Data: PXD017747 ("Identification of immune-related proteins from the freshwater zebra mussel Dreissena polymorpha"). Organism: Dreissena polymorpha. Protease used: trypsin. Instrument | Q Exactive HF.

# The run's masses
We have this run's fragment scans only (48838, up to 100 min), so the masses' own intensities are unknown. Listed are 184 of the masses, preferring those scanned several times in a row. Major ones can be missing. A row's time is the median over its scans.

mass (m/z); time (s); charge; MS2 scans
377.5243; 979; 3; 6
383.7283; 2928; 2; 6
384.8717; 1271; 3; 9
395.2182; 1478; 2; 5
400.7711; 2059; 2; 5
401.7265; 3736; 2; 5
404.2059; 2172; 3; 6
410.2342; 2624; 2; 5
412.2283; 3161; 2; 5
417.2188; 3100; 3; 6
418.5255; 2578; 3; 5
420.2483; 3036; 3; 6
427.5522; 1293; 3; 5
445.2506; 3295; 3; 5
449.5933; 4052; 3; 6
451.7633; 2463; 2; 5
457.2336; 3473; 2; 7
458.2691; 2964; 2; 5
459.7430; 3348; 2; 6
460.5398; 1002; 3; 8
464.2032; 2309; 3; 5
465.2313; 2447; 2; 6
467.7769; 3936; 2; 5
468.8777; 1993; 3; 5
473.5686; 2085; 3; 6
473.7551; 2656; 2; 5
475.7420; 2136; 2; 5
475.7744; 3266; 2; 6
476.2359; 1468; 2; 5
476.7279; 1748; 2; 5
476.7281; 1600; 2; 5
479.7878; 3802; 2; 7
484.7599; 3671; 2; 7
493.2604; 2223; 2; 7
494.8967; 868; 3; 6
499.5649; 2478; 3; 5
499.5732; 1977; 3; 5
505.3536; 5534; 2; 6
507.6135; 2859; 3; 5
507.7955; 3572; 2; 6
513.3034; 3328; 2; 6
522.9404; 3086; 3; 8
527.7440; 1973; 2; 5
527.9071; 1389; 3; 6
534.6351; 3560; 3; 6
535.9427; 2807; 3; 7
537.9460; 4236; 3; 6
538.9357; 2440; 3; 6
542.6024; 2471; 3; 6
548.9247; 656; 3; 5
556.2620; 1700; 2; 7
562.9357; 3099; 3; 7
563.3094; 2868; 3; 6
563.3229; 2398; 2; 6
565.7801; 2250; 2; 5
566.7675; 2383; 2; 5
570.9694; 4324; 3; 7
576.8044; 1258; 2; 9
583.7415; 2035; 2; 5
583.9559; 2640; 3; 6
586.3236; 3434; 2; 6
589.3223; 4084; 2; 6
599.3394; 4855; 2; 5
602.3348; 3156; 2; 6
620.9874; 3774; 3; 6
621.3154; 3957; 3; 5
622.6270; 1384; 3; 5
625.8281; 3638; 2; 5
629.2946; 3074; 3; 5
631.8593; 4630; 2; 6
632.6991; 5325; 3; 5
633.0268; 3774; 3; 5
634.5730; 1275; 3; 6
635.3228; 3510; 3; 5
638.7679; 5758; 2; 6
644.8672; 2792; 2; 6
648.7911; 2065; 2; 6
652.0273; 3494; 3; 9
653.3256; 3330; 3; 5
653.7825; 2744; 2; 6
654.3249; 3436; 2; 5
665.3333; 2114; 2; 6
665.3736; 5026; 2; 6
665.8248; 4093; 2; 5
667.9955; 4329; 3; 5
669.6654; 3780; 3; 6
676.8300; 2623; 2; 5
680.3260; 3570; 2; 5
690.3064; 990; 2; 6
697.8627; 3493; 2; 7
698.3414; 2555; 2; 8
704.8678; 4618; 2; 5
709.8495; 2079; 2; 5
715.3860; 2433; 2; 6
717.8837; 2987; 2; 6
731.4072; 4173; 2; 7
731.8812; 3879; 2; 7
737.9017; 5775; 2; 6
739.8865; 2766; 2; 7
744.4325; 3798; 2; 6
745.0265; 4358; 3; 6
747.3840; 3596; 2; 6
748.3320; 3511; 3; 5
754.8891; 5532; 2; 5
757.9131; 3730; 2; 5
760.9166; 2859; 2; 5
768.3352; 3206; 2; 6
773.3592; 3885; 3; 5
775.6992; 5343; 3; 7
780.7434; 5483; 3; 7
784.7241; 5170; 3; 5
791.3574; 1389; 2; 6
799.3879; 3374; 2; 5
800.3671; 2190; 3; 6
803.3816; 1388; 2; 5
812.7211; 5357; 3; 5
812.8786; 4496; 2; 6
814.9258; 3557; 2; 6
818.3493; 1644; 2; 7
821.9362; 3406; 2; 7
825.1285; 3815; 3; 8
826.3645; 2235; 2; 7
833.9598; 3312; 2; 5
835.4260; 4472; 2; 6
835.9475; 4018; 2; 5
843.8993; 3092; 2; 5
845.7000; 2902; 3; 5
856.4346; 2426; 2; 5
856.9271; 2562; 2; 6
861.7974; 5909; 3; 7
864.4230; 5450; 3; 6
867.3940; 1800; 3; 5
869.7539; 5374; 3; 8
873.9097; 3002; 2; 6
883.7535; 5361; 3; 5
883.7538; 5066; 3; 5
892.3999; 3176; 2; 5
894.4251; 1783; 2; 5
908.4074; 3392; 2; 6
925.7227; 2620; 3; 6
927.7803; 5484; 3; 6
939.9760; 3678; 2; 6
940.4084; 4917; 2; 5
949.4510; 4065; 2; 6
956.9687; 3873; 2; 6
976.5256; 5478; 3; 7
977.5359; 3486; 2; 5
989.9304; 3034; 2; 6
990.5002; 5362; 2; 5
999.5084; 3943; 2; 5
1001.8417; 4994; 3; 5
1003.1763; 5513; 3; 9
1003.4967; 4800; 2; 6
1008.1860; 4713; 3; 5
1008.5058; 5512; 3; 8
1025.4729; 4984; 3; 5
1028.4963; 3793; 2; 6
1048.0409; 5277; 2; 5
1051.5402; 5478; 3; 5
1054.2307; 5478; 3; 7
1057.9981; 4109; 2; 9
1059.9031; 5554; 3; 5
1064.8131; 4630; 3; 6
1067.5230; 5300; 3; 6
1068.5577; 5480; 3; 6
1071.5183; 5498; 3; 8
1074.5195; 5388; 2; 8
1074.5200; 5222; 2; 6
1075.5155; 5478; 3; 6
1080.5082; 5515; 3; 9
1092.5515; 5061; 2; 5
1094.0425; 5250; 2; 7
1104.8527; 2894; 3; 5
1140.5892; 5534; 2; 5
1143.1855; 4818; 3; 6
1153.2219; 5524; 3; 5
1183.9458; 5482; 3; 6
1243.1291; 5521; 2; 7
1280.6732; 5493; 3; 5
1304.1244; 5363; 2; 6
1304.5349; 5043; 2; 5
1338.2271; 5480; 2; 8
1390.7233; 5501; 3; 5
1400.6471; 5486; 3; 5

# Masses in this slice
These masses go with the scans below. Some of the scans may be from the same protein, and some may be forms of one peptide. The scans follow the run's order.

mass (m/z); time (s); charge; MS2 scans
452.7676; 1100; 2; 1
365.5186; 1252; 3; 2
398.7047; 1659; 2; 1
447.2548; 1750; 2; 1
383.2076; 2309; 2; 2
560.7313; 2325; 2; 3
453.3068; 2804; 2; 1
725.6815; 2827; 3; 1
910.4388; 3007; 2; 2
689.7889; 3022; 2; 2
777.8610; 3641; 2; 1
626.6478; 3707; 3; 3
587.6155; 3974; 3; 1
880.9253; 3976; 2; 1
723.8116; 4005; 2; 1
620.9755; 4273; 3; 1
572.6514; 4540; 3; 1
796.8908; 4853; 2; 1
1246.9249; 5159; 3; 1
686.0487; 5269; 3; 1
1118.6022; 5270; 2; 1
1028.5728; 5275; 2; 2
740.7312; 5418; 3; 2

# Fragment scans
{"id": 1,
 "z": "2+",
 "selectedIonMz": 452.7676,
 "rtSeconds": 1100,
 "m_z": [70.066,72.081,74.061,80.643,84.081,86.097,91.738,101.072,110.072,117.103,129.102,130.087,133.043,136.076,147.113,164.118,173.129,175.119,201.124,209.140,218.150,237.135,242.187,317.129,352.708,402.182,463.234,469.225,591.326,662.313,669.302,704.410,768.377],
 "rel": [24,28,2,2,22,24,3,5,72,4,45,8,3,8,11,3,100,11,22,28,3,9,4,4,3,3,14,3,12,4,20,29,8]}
Interpreted peaks:
V immonium: 72.081
a1: 74.061
K-NH3 immonium: 84.081
L/I immonium: 86.097
y1-H2O: 129.102
y1-NH3: 130.087
y1: 147.113
a2: 173.129
b2: 201.124
y2: 218.150
LK internal: 242.187
NMA internal: 317.129
y6++: 352.708
y4: 463.234
y5: 591.326
y6: 704.410
First choice: TVLKNMAK [highly likely]

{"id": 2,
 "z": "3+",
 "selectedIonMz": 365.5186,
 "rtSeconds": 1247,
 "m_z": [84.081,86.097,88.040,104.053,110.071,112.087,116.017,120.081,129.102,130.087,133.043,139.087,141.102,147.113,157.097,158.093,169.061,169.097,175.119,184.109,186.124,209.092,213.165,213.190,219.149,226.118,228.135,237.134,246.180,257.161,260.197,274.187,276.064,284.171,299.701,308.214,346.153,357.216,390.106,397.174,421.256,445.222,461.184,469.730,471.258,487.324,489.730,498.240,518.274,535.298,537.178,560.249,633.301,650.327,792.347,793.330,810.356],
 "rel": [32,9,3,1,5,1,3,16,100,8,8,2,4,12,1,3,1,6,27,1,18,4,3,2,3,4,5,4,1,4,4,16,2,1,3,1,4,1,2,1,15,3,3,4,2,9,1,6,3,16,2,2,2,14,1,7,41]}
Interpreted peaks:
K-NH3 immonium: 84.081
D immonium: 88.040
R-NH3 immonium: 112.087
F immonium: 120.081
a2: 129.102
C(cam) immonium: 133.043
b2-H2O: 139.087
b2: 157.097
y1-NH3: 158.093
y1: 175.119
GK internal: 186.124
y2-NH3: 257.161
y2: 274.187
C(+57.02)D internal: 276.064
GKC(+57.02) internal: 346.153
C(+57.02)DN internal: 390.106
y3: 421.256
b4: 445.222
GKC(+57.02)D internal: 461.184
y7++: 469.730
y8-NH3++: 489.730
y8++: 498.240
y4-NH3: 518.274
y4: 535.298
C(+57.02)DNF internal: 537.178
b5: 560.249
y5-NH3: 633.301
y5: 650.327
y6-H2O: 792.347
y6-NH3: 793.330
y6: 810.356
First choice: VGKC(+57.02)DNFVR [almost certain]

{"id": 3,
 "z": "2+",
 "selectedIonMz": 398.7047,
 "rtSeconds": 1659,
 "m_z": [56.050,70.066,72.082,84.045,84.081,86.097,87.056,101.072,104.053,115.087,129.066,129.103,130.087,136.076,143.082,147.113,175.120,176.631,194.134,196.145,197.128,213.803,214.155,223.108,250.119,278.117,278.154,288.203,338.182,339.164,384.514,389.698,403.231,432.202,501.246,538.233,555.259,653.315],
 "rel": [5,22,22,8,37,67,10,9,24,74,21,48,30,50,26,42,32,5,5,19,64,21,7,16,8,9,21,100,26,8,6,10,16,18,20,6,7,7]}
Interpreted peaks: none
First choice: unidentified

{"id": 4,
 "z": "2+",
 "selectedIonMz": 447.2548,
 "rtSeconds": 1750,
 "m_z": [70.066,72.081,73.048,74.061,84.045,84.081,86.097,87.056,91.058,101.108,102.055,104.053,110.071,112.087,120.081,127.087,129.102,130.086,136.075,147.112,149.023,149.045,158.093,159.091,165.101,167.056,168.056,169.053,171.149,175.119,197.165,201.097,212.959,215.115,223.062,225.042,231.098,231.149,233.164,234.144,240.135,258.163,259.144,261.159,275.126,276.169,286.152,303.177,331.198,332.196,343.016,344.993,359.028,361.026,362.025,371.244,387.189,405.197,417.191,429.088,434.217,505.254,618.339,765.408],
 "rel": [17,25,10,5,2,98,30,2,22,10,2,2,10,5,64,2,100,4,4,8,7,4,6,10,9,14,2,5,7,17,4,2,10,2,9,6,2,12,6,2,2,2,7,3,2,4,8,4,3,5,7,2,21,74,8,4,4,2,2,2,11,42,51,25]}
Interpreted peaks:
K-NH3 immonium: 84.081
L/I immonium: 86.097
a1: 101.108
M immonium: 104.053
R-NH3 immonium: 112.087
F immonium: 120.081
y1-NH3: 158.093
y1: 175.119
y2-NH3: 215.115
b2-NH3: 259.144
b2: 276.169
y3-NH3: 286.152
y3: 303.177
FIA internal: 332.196
b3-H2O: 371.244
y4-NH3: 417.191
y4: 434.217
y5: 505.254
y6: 618.339
y7: 765.408
First choice: KFIAMAGR [almost certain]

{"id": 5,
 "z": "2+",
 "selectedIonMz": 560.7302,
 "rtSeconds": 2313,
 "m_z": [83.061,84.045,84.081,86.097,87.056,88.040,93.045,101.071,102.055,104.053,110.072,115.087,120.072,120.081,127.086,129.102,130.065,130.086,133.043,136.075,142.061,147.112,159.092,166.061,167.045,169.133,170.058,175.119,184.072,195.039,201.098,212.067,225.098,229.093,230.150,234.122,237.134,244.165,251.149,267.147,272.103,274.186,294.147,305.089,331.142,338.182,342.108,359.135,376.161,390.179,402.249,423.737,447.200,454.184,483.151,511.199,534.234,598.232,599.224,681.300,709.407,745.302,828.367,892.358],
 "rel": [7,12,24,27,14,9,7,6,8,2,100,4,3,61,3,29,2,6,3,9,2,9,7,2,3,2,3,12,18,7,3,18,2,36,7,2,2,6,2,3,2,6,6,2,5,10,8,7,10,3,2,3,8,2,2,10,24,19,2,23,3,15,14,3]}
Interpreted peaks:
K-NH3 immonium: 84.081
a1: 87.056
M immonium: 104.053
F immonium: 120.081
y1-H2O: 129.102
y1-NH3: 130.086
C(cam) immonium: 133.043
y1: 147.112
a2: 201.098
b2-NH3: 212.067
b2: 229.093
y2-CH4SO: 230.150
y2: 294.147
SGC(+57.02) internal: 305.089
b3-NH3: 359.135
b3: 376.161
y3-CH4SO: 390.179
y4-CH4SO: 447.200
y4: 511.199
y5-CH4SO: 534.234
y5: 598.232
y6-CH4SO: 681.300
y6: 745.302
y7-CH4SO: 828.367
First choice: NNFFSGC(+57.02)M(+15.99)K [almost certain]

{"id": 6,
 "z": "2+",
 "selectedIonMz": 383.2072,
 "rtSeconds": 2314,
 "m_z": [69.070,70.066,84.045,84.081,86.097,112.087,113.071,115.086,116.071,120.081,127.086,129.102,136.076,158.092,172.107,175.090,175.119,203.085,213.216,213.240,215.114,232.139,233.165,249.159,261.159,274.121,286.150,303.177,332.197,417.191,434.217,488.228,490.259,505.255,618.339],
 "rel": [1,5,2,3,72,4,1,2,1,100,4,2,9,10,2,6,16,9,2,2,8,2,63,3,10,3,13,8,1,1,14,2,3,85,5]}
Against scan 4, the neutral mass is about 128.10 Da lighter. Shared peaks include scan 4's y1, y3, y4, y5 and y6.
Interpreted peaks:
L/I immonium: 86.097
R-NH3 immonium: 112.087
F immonium: 120.081
y1-NH3: 158.092
AM-CO internal: 175.090
y1: 175.119
AM internal: 203.085
y2-NH3: 215.114
y2: 232.139
a2: 233.165
b2: 261.159
AMA internal: 274.121
y3-NH3: 286.150
y3: 303.177
b3: 332.197
y4-NH3: 417.191
y4: 434.217
y5-NH3: 488.228
y5: 505.255
y6: 618.339
First choice: FIAMAGR [almost certain]

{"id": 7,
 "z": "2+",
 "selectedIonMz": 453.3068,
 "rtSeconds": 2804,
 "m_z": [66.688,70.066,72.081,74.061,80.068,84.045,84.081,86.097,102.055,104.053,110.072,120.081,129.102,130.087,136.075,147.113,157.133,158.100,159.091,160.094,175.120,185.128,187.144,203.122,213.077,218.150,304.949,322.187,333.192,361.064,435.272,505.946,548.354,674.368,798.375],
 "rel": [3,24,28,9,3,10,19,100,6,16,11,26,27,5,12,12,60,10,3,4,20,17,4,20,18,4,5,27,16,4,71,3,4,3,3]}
Interpreted peaks: none
First choice: unknown

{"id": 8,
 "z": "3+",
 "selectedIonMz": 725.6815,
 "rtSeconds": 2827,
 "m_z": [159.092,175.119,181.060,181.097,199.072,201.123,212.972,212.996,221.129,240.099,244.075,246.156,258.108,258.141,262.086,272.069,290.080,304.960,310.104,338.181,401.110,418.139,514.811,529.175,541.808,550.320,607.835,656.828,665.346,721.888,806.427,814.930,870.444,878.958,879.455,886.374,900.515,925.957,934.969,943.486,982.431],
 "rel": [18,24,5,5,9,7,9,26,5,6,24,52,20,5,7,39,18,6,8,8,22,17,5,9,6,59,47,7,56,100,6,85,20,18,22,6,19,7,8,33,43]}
Interpreted peaks:
W immonium: 159.092
y1: 175.119
EQ-H2O internal: 240.099
y2: 246.156
EQ internal: 258.108
a2: 262.086
b2-H2O: 272.069
b2: 290.080
b3-H2O: 401.110
C(+57.02)EQ internal: 418.139
b4-H2O: 529.175
y10-NH3++: 541.808
y10++: 550.320
y11++: 607.835
y12-NH3++: 656.828
y12++: 665.346
y13++: 721.888
y14++: 814.930
y15-NH3++: 870.444
y15++: 878.958
y15++ 13C: 879.455
y16-NH3++: 934.969
y16++: 943.486
First choice: EC(+57.02)EQWLDDAGRAQLKEAR [almost certain]

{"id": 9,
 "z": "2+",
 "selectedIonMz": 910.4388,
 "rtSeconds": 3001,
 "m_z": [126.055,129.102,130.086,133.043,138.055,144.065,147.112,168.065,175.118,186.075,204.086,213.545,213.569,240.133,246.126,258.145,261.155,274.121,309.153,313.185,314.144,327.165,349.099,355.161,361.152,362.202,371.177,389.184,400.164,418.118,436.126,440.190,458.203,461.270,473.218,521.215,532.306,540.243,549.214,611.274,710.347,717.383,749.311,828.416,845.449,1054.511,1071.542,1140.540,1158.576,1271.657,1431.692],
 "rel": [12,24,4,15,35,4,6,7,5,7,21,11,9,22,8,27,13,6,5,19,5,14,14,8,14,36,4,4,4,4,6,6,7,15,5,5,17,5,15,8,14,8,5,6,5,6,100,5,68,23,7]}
Interpreted peaks:
y1-H2O: 129.102
y1-NH3: 130.086
C(cam) immonium: 133.043
y1: 147.112
b3-H2O: 240.133
C(+57.02)L-CO internal: 246.126
b3: 258.145
y2: 261.155
C(+57.02)L internal: 274.121
QGQ internal: 314.144
GMC(+57.02) internal: 349.099
PEQ internal: 355.161
C(+57.02)LS internal: 361.152
y3: 362.202
b4-H2O: 371.177
b4: 389.184
C(+57.02)LSP internal: 458.203
y4: 461.270
y5: 532.306
PEQGQ internal: 540.243
b5: 549.214
PEQGQA internal: 611.274
y7: 717.383
y8-NH3: 828.416
y8: 845.449
y10-NH3: 1054.511
y10: 1071.542
y11: 1158.576
y12: 1271.657
y13: 1431.692
First choice: LSGMC(+57.02)LSPEQGQAVTNK [almost certain]

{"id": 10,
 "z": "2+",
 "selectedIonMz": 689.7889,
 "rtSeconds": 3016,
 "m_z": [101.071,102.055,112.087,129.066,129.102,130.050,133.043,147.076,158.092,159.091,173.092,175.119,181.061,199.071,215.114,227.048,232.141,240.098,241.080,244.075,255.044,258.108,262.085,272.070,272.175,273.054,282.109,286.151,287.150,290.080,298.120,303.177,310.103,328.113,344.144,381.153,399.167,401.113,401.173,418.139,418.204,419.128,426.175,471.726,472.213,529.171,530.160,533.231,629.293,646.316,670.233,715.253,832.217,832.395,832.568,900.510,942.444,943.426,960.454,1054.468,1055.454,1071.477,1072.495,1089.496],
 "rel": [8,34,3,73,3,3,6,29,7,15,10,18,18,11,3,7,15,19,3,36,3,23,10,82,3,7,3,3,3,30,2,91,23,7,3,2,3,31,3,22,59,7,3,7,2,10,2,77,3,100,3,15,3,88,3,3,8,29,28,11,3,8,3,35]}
Interpreted peaks:
Q immonium: 101.071
a1: 102.055
R-NH3 immonium: 112.087
AG internal: 129.066
C(cam) immonium: 133.043
y1-NH3: 158.092
W immonium: 159.091
y1: 175.119
y2-NH3: 215.114
y2: 232.141
EQ-H2O internal: 240.098
EQ internal: 258.108
a2: 262.085
b2-H2O: 272.070
y3-NH3: 286.151
b2: 290.080
y3: 303.177
LDD internal: 344.144
b3-H2O: 401.113
y4-NH3: 401.173
C(+57.02)EQ internal: 418.139
y4: 418.204
b3: 419.128
y8-H2O++: 471.726
y8-NH3++: 472.213
b4-H2O: 529.171
b4-NH3: 530.160
y5: 533.231
y6-NH3: 629.293
y6: 646.316
b5-H2O: 715.253
y7: 832.395
y8-H2O: 942.444
y8-NH3: 943.426
y8: 960.454
y9-H2O: 1071.477
y9: 1089.496
First choice: EC(+57.02)EQWLDDAGR [almost certain]

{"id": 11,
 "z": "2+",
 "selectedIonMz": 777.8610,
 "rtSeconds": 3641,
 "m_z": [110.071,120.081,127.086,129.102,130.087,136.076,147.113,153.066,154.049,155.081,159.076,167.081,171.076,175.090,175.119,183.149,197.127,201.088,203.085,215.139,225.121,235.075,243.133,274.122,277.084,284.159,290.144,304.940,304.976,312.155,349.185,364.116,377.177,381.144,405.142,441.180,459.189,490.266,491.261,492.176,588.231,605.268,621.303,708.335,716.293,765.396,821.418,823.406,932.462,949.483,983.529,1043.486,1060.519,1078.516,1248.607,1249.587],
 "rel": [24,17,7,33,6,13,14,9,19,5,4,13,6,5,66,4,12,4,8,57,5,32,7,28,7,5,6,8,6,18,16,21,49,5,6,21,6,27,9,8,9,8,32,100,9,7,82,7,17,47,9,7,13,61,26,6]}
Interpreted peaks:
y1: 175.119
a2: 215.139
b2-H2O: 225.121
SM(+15.99) internal: 235.075
b2: 243.133
M(+15.99)E internal: 277.084
y2: 290.144
b3-H2O: 312.155
SM(+15.99)E internal: 364.116
y3: 377.177
M(+15.99)EQ internal: 405.142
b4-H2O: 459.189
y4: 490.266
SM(+15.99)EQ internal: 492.176
b5-H2O: 588.231
y5: 621.303
y6: 708.335
b6-H2O: 716.293
y7: 821.418
y8-NH3: 932.462
y8: 949.483
y9-H2O: 1060.519
y9: 1078.516
First choice: ELSM(+15.99)EQLSMLSDR [almost certain]

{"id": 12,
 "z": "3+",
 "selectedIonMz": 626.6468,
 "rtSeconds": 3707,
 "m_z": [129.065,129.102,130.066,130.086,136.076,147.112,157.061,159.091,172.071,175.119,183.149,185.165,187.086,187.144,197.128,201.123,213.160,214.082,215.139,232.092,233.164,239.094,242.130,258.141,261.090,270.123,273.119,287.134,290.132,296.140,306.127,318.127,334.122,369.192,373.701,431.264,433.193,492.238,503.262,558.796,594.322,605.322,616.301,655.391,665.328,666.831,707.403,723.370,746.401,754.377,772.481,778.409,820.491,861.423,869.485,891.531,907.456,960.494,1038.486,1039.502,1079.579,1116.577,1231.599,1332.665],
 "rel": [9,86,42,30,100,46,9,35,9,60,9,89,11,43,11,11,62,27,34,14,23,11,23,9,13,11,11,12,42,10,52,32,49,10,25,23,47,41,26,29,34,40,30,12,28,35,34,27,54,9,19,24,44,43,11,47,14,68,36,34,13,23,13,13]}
Interpreted peaks:
y1-H2O: 129.102
y1-NH3: 130.086
y1: 147.112
b10++: 558.796
b11++: 616.301
b8: 861.423
b9: 960.494
b10: 1116.577
b11: 1231.599
First choice: DVIPNGHQVRDPC(+57.02)SGVK [highly likely]
Probable second peptide in the scan: VLMELSGC(+57.02)TLK (2+), giving b2 213.160, y6 665.328, y7 778.409, y8 907.456, y9 1038.486

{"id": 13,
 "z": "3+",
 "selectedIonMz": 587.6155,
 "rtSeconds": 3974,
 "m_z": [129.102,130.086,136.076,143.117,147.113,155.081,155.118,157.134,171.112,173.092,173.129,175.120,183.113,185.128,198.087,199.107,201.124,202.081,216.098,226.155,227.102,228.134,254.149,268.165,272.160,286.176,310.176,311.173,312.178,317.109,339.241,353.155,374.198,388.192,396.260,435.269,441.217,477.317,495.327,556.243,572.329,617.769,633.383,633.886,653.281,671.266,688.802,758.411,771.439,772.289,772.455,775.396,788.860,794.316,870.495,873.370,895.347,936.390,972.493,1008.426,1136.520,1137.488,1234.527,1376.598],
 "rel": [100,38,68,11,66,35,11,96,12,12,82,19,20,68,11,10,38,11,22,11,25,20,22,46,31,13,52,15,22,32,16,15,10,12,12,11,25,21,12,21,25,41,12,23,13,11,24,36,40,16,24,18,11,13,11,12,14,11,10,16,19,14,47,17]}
Interpreted peaks:
y1-H2O: 129.102
y1-NH3: 130.086
Y immonium: 136.076
VA-CO internal: 143.117
y1: 147.113
AT-H2O internal: 155.081
a2: 157.134
VA internal: 171.112
AT internal: 173.092
TV-CO internal: 173.129
TV-H2O internal: 183.113
b2: 185.128
TV internal: 201.124
ATV-H2O internal: 254.149
b3-H2O: 268.165
ATV internal: 272.160
b3: 286.176
y2: 310.176
y3: 441.217
y4: 556.243
y10++: 617.769
y11++: 653.281
y5: 671.266
y12++: 688.802
b8: 775.396
y14++: 788.860
y7: 873.370
y10: 1234.527
y12: 1376.598
First choice: LATVAAPELTTDDMYK with a sodium ion in place of a proton (+21.982 Da); the site is not settled [highly likely]

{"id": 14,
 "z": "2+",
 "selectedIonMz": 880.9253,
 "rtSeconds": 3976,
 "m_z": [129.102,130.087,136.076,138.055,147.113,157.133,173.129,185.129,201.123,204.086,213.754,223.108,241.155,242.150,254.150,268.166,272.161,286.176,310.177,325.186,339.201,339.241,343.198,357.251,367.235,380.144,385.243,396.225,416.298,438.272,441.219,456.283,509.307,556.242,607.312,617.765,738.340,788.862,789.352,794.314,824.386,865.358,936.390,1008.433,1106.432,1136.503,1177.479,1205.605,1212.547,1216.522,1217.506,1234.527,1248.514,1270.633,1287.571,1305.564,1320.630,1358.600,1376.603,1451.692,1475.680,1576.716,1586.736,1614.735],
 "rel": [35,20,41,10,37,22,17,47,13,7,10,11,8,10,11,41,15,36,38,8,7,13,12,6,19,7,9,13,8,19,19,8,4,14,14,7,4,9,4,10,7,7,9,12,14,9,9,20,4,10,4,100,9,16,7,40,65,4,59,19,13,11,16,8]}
The same neutral mass as scan 13, in a different charge state and at about the same time. A modification may sit on another residue here, which would move the fragments between the two sites. The peaks in common include scan 13's y1, y2, y3, y4, y10, y10++, y12 and y14++.
Interpreted peaks:
y1-H2O: 129.102
y1-NH3: 130.087
Y immonium: 136.076
y1: 147.113
a2: 157.133
TV-CO internal: 173.129
b2: 185.129
TV internal: 201.123
VAA internal: 242.150
ATV-H2O internal: 254.150
b3-H2O: 268.166
ATV internal: 272.161
b3: 286.176
y2: 310.177
VAAP internal: 339.201
ATVA internal: 343.198
a4: 357.251
b4-H2O: 367.235
b4: 385.243
b5-H2O: 438.272
y3: 441.219
b5: 456.283
b6-H2O: 509.307
y4: 556.242
y10++: 617.765
y13++: 738.340
y14++: 788.862
y15++: 824.386
y8: 1008.433
b12: 1205.605
y10-H2O: 1216.522
y10-NH3: 1217.506
y10: 1234.527
y11: 1305.564
b13: 1320.630
y12-H2O: 1358.600
y12: 1376.603
y13: 1475.680
y14: 1576.716
a15: 1586.736
b15: 1614.735
First choice: LATVAAPELTTDDMYK, carrying a sodium ion in place of a proton (+21.982 Da) at an undetermined site [highly likely]

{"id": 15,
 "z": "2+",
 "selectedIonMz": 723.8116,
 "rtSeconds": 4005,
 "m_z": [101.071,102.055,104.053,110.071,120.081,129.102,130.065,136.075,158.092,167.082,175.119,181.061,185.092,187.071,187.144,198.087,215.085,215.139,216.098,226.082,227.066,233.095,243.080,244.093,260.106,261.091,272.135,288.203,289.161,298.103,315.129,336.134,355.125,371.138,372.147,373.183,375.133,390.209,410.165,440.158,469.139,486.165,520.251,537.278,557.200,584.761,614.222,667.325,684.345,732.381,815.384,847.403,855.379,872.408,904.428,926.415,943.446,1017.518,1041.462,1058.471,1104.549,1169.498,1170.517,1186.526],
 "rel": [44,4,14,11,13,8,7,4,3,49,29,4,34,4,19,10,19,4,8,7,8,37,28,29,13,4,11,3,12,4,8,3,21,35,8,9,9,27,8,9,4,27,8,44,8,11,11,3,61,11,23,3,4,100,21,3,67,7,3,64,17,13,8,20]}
Interpreted peaks:
Q immonium: 101.071
a1: 102.055
M immonium: 104.053
F immonium: 120.081
y1-NH3: 158.092
y1: 175.119
DA internal: 187.071
TN-H2O internal: 198.087
TN internal: 216.098
a2: 233.095
b2-H2O: 243.080
QD internal: 244.093
MQ internal: 260.106
b2: 261.091
y2-NH3: 272.135
y2: 289.161
QDA internal: 315.129
b3-H2O: 371.138
y3-NH3: 373.183
MQD internal: 375.133
y3: 390.209
b4-H2O: 486.165
y4-NH3: 520.251
y4: 537.278
b5-H2O: 557.200
y10-H2O++: 584.761
b6-H2O: 614.222
y5-NH3: 667.325
y5: 684.345
y6: 815.384
y7-NH3: 855.379
y7: 872.408
y8-NH3: 926.415
y8: 943.446
y9: 1058.471
y10-NH3: 1169.498
y10: 1186.526
First choice: EMQDAGMFFTNR [almost certain]

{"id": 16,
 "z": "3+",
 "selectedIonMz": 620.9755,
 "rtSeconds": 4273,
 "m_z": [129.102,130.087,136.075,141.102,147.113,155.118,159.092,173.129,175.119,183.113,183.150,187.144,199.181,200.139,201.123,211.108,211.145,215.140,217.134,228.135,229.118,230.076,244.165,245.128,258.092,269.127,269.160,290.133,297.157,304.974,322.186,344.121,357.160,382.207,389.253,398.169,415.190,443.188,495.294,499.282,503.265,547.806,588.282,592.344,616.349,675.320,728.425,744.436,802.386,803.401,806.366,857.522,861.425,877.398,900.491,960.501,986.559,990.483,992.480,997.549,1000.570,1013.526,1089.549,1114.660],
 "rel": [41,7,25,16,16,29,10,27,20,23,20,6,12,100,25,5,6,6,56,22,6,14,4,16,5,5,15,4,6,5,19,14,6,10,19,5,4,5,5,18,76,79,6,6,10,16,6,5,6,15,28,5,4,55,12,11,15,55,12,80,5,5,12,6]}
Interpreted peaks:
y1: 175.119
a2: 200.139
b2-NH3: 211.108
b2: 228.135
b3-H2O: 297.157
y2: 322.186
NDN internal: 344.121
NDNV internal: 443.188
y4: 588.282
y5: 675.320
y6: 806.366
y7: 877.398
y8: 990.483
y9: 1089.549
First choice: NISINDNVLAMSHEFR via the M+1 peak [almost certain]

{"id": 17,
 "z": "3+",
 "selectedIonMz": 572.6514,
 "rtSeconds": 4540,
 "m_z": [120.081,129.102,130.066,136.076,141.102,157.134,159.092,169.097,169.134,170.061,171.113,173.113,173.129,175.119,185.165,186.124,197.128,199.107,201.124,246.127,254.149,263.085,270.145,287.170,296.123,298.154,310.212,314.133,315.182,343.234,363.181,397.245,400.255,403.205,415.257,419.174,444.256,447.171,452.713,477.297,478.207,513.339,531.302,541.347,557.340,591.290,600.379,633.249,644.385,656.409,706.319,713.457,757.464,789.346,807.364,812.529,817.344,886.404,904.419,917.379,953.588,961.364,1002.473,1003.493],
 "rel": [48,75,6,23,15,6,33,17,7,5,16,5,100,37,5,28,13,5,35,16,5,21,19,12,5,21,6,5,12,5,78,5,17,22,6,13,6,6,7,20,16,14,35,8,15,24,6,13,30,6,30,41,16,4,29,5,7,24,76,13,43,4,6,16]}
Interpreted peaks:
VP-CO internal: 169.134
PT-CO internal: 171.113
a2: 173.129
y1: 175.119
VP internal: 197.128
PT internal: 199.107
b2: 201.124
TK(+57.02) internal: 287.170
PTD-H2O internal: 296.123
LVP internal: 310.212
PTD internal: 314.133
y3: 363.181
b4-H2O: 397.245
LTK(+57.02) internal: 400.255
b4: 415.257
y8++: 452.713
y4: 478.207
LLTK(+57.02) internal: 513.339
y5: 591.290
b5: 600.379
y6: 706.319
b6: 713.457
y7-H2O: 789.346
y7: 807.364
b7: 812.529
y8-H2O: 886.404
y8: 904.419
y9: 1003.493
First choice: SLLTK(+57.02)LVPTDLDGMR [highly likely]

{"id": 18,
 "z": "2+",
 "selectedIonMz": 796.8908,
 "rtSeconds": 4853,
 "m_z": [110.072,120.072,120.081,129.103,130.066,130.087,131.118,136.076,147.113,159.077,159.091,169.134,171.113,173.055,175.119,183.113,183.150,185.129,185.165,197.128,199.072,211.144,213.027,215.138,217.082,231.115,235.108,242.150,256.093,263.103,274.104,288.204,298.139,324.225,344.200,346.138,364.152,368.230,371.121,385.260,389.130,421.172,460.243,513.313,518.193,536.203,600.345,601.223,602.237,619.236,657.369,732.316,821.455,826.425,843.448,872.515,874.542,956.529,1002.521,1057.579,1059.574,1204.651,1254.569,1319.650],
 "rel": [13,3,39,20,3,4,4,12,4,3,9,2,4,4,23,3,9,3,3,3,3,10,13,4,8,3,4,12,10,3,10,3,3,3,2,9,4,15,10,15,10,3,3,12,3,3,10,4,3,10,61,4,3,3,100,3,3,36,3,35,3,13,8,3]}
Interpreted peaks:
F immonium: 120.081
GT internal: 159.077
W immonium: 159.091
b2: 173.055
y1: 175.119
PL-CO internal: 183.150
TI-H2O internal: 197.128
TD-H2O internal: 199.072
PL internal: 211.144
TI internal: 215.138
TD internal: 217.082
DF-CO internal: 235.108
b3-H2O: 256.093
DF internal: 263.103
b3: 274.104
y2: 288.204
TDF-H2O internal: 346.138
TDF internal: 364.152
y3-NH3: 368.230
b4-H2O: 371.121
y3: 385.260
b4: 389.130
GTDF internal: 421.172
y5: 513.313
b5-H2O: 518.193
b5: 536.203
y6: 600.345
b6-H2O: 619.236
y7: 657.369
b7-H2O: 732.316
y8-NH3: 826.425
y8: 843.448
y9: 956.529
y10: 1057.579
y11: 1204.651
First choice: DGTDFTIWGSGAPLR [almost certain]

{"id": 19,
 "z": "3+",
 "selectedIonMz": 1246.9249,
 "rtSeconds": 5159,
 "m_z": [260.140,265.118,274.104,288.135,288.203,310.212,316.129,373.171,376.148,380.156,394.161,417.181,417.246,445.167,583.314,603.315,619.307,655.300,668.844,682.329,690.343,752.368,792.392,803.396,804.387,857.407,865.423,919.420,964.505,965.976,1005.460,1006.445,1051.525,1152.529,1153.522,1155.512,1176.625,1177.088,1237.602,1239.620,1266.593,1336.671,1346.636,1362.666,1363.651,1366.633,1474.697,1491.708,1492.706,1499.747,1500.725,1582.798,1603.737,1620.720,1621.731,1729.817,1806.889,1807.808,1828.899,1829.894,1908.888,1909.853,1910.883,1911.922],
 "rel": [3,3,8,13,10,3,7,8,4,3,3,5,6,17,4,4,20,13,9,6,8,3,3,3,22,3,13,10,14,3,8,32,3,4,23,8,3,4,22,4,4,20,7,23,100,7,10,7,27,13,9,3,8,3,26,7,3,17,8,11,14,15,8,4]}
Interpreted peaks: none
First choice: no confident match

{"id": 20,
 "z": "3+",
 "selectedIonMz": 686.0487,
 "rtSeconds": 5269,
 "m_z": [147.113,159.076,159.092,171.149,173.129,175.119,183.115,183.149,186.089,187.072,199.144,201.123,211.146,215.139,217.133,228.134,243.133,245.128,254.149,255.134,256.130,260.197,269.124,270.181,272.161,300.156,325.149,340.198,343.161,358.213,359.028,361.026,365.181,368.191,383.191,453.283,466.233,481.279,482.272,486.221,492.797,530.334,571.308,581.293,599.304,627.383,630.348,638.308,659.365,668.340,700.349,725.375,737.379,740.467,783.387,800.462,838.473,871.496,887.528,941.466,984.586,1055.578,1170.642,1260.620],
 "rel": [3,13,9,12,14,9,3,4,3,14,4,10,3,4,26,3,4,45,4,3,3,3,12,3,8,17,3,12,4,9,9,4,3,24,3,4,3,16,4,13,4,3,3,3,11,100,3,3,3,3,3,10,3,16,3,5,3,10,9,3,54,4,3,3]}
Interpreted peaks:
y1: 147.113
a2: 159.076
SI-CO internal: 173.129
SI-H2O internal: 183.115
IP-CO internal: 183.149
b2: 187.072
SI internal: 201.123
IP internal: 211.146
IT internal: 215.139
PF-CO internal: 217.133
IE internal: 243.133
PF internal: 245.128
y2: 260.197
PGN internal: 269.124
a3: 272.161
b3: 300.156
IPF internal: 358.213
PGNV internal: 368.191
PGNVL internal: 481.279
b5: 486.221
y9++: 492.797
y5: 530.334
a6: 571.308
b6-H2O: 581.293
b6: 599.304
y6: 627.383
b7: 700.349
y7: 740.467
b8-H2O: 783.387
y8: 887.528
b10-H2O: 941.466
y9: 984.586
First choice: DAIEGITTASIPFIPGNVLK [almost certain]

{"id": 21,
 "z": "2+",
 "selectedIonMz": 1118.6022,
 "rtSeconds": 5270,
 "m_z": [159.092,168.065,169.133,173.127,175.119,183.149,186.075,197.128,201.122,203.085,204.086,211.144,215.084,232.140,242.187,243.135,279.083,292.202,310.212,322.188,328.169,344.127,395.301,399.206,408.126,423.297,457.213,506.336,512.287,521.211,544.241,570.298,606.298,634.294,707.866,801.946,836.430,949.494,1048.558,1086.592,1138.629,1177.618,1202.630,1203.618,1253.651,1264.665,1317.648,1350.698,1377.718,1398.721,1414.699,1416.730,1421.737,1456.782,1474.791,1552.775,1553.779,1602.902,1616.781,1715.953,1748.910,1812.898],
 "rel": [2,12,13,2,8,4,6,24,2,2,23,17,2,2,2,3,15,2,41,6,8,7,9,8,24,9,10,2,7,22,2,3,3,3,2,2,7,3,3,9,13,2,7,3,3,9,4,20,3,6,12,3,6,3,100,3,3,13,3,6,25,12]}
Interpreted peaks:
y1: 175.119
b2-CH4SO: 215.084
b2: 279.083
y2: 322.188
b3-CH4SO: 344.127
b3: 408.126
b4-CH4SO: 457.213
b4: 521.211
b5-CH4SO: 570.298
a5: 606.298
b5: 634.294
y14++: 801.946
y7: 836.430
precursor-CH4SO++: 1086.592
y10: 1177.618
y11: 1264.665
y12: 1377.718
y13-H2O: 1456.782
y13: 1474.791
y14: 1602.902
y15: 1715.953
First choice: M(+15.99)MELLKPLSEVISGIQEFR [more likely than not]; MM(+15.99)ELLKPLSEVISGIQEFR [less likely]

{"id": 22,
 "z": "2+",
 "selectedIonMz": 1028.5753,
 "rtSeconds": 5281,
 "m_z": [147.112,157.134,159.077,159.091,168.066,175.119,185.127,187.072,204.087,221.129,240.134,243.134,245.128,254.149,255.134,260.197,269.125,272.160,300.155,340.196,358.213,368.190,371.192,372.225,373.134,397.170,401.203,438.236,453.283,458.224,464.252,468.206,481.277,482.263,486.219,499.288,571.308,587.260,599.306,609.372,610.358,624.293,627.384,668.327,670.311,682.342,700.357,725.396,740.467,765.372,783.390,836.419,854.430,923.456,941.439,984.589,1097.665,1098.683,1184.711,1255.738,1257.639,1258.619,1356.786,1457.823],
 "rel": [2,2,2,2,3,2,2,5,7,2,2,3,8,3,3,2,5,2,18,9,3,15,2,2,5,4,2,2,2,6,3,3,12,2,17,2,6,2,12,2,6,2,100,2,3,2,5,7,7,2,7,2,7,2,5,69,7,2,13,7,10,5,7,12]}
The same neutral mass as scan 20, in a different charge state and at about the same time. The peaks in common include scan 20's b5, b6, b7, y1, y2, y6, y7 and y9.
Interpreted peaks:
y1: 147.112
AI-CO internal: 157.134
a2: 159.077
AI internal: 185.127
b2: 187.072
IE internal: 243.134
PF internal: 245.128
y2: 260.197
PGN internal: 269.125
a3: 272.160
b3: 300.155
IPF internal: 358.213
PGNV internal: 368.190
AIEG internal: 371.192
EGIT internal: 401.203
a5: 458.224
b5-H2O: 468.206
PGNVL internal: 481.277
b5: 486.219
a6: 571.308
b6: 599.306
y6-NH3: 610.358
y6: 627.384
b7-H2O: 682.342
b7: 700.357
y7: 740.467
b8-H2O: 783.390
b9-H2O: 854.430
y9: 984.589
y10: 1097.665
y11: 1184.711
y12: 1255.738
y13: 1356.786
y14: 1457.823
First choice: DAIEGITTASIPFIPGNVLK [almost certain]

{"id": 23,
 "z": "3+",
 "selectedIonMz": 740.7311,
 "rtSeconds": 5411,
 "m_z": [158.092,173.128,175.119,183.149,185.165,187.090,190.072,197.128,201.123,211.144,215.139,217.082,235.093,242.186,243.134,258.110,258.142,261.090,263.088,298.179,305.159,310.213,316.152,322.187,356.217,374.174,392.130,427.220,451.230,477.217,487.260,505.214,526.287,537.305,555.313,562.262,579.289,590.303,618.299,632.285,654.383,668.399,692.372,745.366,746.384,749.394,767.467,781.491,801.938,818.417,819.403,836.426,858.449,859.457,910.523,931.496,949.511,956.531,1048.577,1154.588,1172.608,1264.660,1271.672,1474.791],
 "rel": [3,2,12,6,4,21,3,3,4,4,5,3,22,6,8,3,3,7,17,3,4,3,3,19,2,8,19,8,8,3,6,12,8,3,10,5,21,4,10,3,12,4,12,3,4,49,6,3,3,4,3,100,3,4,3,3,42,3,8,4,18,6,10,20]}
Interpreted peaks:
y1-NH3: 158.092
LS-CO internal: 173.128
y1: 175.119
LS internal: 201.123
EL-CO internal: 215.139
SE internal: 217.082
a2: 235.093
LK internal: 242.186
EL internal: 243.134
QE internal: 258.110
ISG internal: 258.142
ME internal: 261.090
b2: 263.088
PLS internal: 298.179
y2-NH3: 305.159
SEV internal: 316.152
y2: 322.187
ELL internal: 356.217
MEL internal: 374.174
b3: 392.130
PLSE internal: 427.220
y3: 451.230
a4: 477.217
MELL internal: 487.260
b4: 505.214
PLSEV internal: 526.287
y4-NH3: 562.262
y4: 579.289
a5: 590.303
b5: 618.299
y5: 692.372
y6: 749.394
y7-H2O: 818.417
y7-NH3: 819.403
y7: 836.426
y8-H2O: 931.496
y8: 949.511
b8: 956.531
y9: 1048.577
b10-H2O: 1154.588
b10: 1172.608
y11: 1264.660
b11: 1271.672
y13: 1474.791
First choice: MMELLKPLSEVISGIQEFR [almost certain]
Probable second peptide in the scan: IPVLPVMAPNSQLLLYYMR (3+), giving b2 211.144, b3 310.213, y4 632.285, y5 745.366, y6 858.449

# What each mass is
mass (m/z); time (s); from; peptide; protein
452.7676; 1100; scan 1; TVLKNMAK; Uncharacterized protein (A0A9D4RET4)
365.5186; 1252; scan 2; VGKC(+57.02)DNFVR; Uncharacterized protein (A0A9D4RET4)
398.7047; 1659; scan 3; unknown; -
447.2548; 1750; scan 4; KFIAMAGR; CAP N-terminal domain-containing protein (A0A9D3Z251)
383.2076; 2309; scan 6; FIAMAGR; CAP N-terminal domain-containing protein (A0A9D3Z251)
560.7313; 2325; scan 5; NNFFSGC(+57.02)M(+15.99)K; Uncharacterized protein (A0A9D4RET4)
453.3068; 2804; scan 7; unknown; -
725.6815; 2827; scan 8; EC(+57.02)EQWLDDAGRAQLKEAR; Uncharacterized protein (A0A9D4RET4)
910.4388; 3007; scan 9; LSGMC(+57.02)LSPEQGQAVTNK; Uncharacterized protein (A0A9D4RET4)
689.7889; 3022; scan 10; EC(+57.02)EQWLDDAGR; Uncharacterized protein (A0A9D4RET4)
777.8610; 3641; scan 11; ELSM(+15.99)EQLSMLSDR; Uncharacterized protein (A0A9D4RET4)
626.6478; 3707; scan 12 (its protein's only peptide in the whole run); DVIPNGHQVRDPC(+57.02)SGVK; Temptin Cys/Cys disulfide domain-containing protein (A0A9D4QQW7) (rests on one peptide)
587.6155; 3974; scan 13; LATVAAPELTTDDMYK with a sodium ion in place of a proton (+21.982 Da) (unlocalised); Uncharacterized protein (A0A9D4RET4)
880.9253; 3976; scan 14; LATVAAPELTTDDMYK plus a sodium ion in place of a proton (+21.982 Da), site not determined; Uncharacterized protein (A0A9D4RET4)
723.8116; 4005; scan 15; EMQDAGMFFTNR; CAP N-terminal domain-containing protein (A0A9D3Z251)
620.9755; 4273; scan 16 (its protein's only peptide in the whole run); NISINDNVLAMSHEFR via the M+1 peak; GDP-L-fucose synthase (A0A9D4D7M2) (rests on one peptide)
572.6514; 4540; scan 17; SLLTK(+57.02)LVPTDLDGMR; Uncharacterized protein (A0A9D4RET4)
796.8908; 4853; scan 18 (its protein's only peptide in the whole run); DGTDFTIWGSGAPLR; GDP-L-fucose synthase (A0A9D4D7M2) (rests on one peptide)
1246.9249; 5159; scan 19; unknown; -
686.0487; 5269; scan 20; DAIEGITTASIPFIPGNVLK; Uncharacterized protein (A0A9D4RET4)
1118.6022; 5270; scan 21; M(+15.99)MELLKPLSEVISGIQEFR (site uncertain); CAP N-terminal domain-containing protein (A0A9D3Z251)
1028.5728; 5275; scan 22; DAIEGITTASIPFIPGNVLK; Uncharacterized protein (A0A9D4RET4)
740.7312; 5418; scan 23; MMELLKPLSEVISGIQEFR; CAP N-terminal domain-containing protein (A0A9D3Z251)

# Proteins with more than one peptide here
- Scans 1, 2, 5, 8, 9, 10, 11, 13, 14, 17, 20 and 22: 10 peptides of Uncharacterized protein (DPMN_026950, A0A9D4RET4). These scans cover residues 19-27, 34-42, 87-119, 138-160, 164-181 and 424-456 of its 621 residues.
- Scans 4, 6, 15, 21 and 23: 4 peptides of CAP N-terminal domain-containing protein (DPMN_070863, A0A9D3Z251). These scans cover residues 251-258, 267-285 and 322-333 of its 519 residues.
- Scans 16 and 18: 2 peptides of GDP-L-fucose synthase (DPMN_046022, A0A9D4D7M2). These scans cover residues 86-101 and 197-211 of its 317 residues.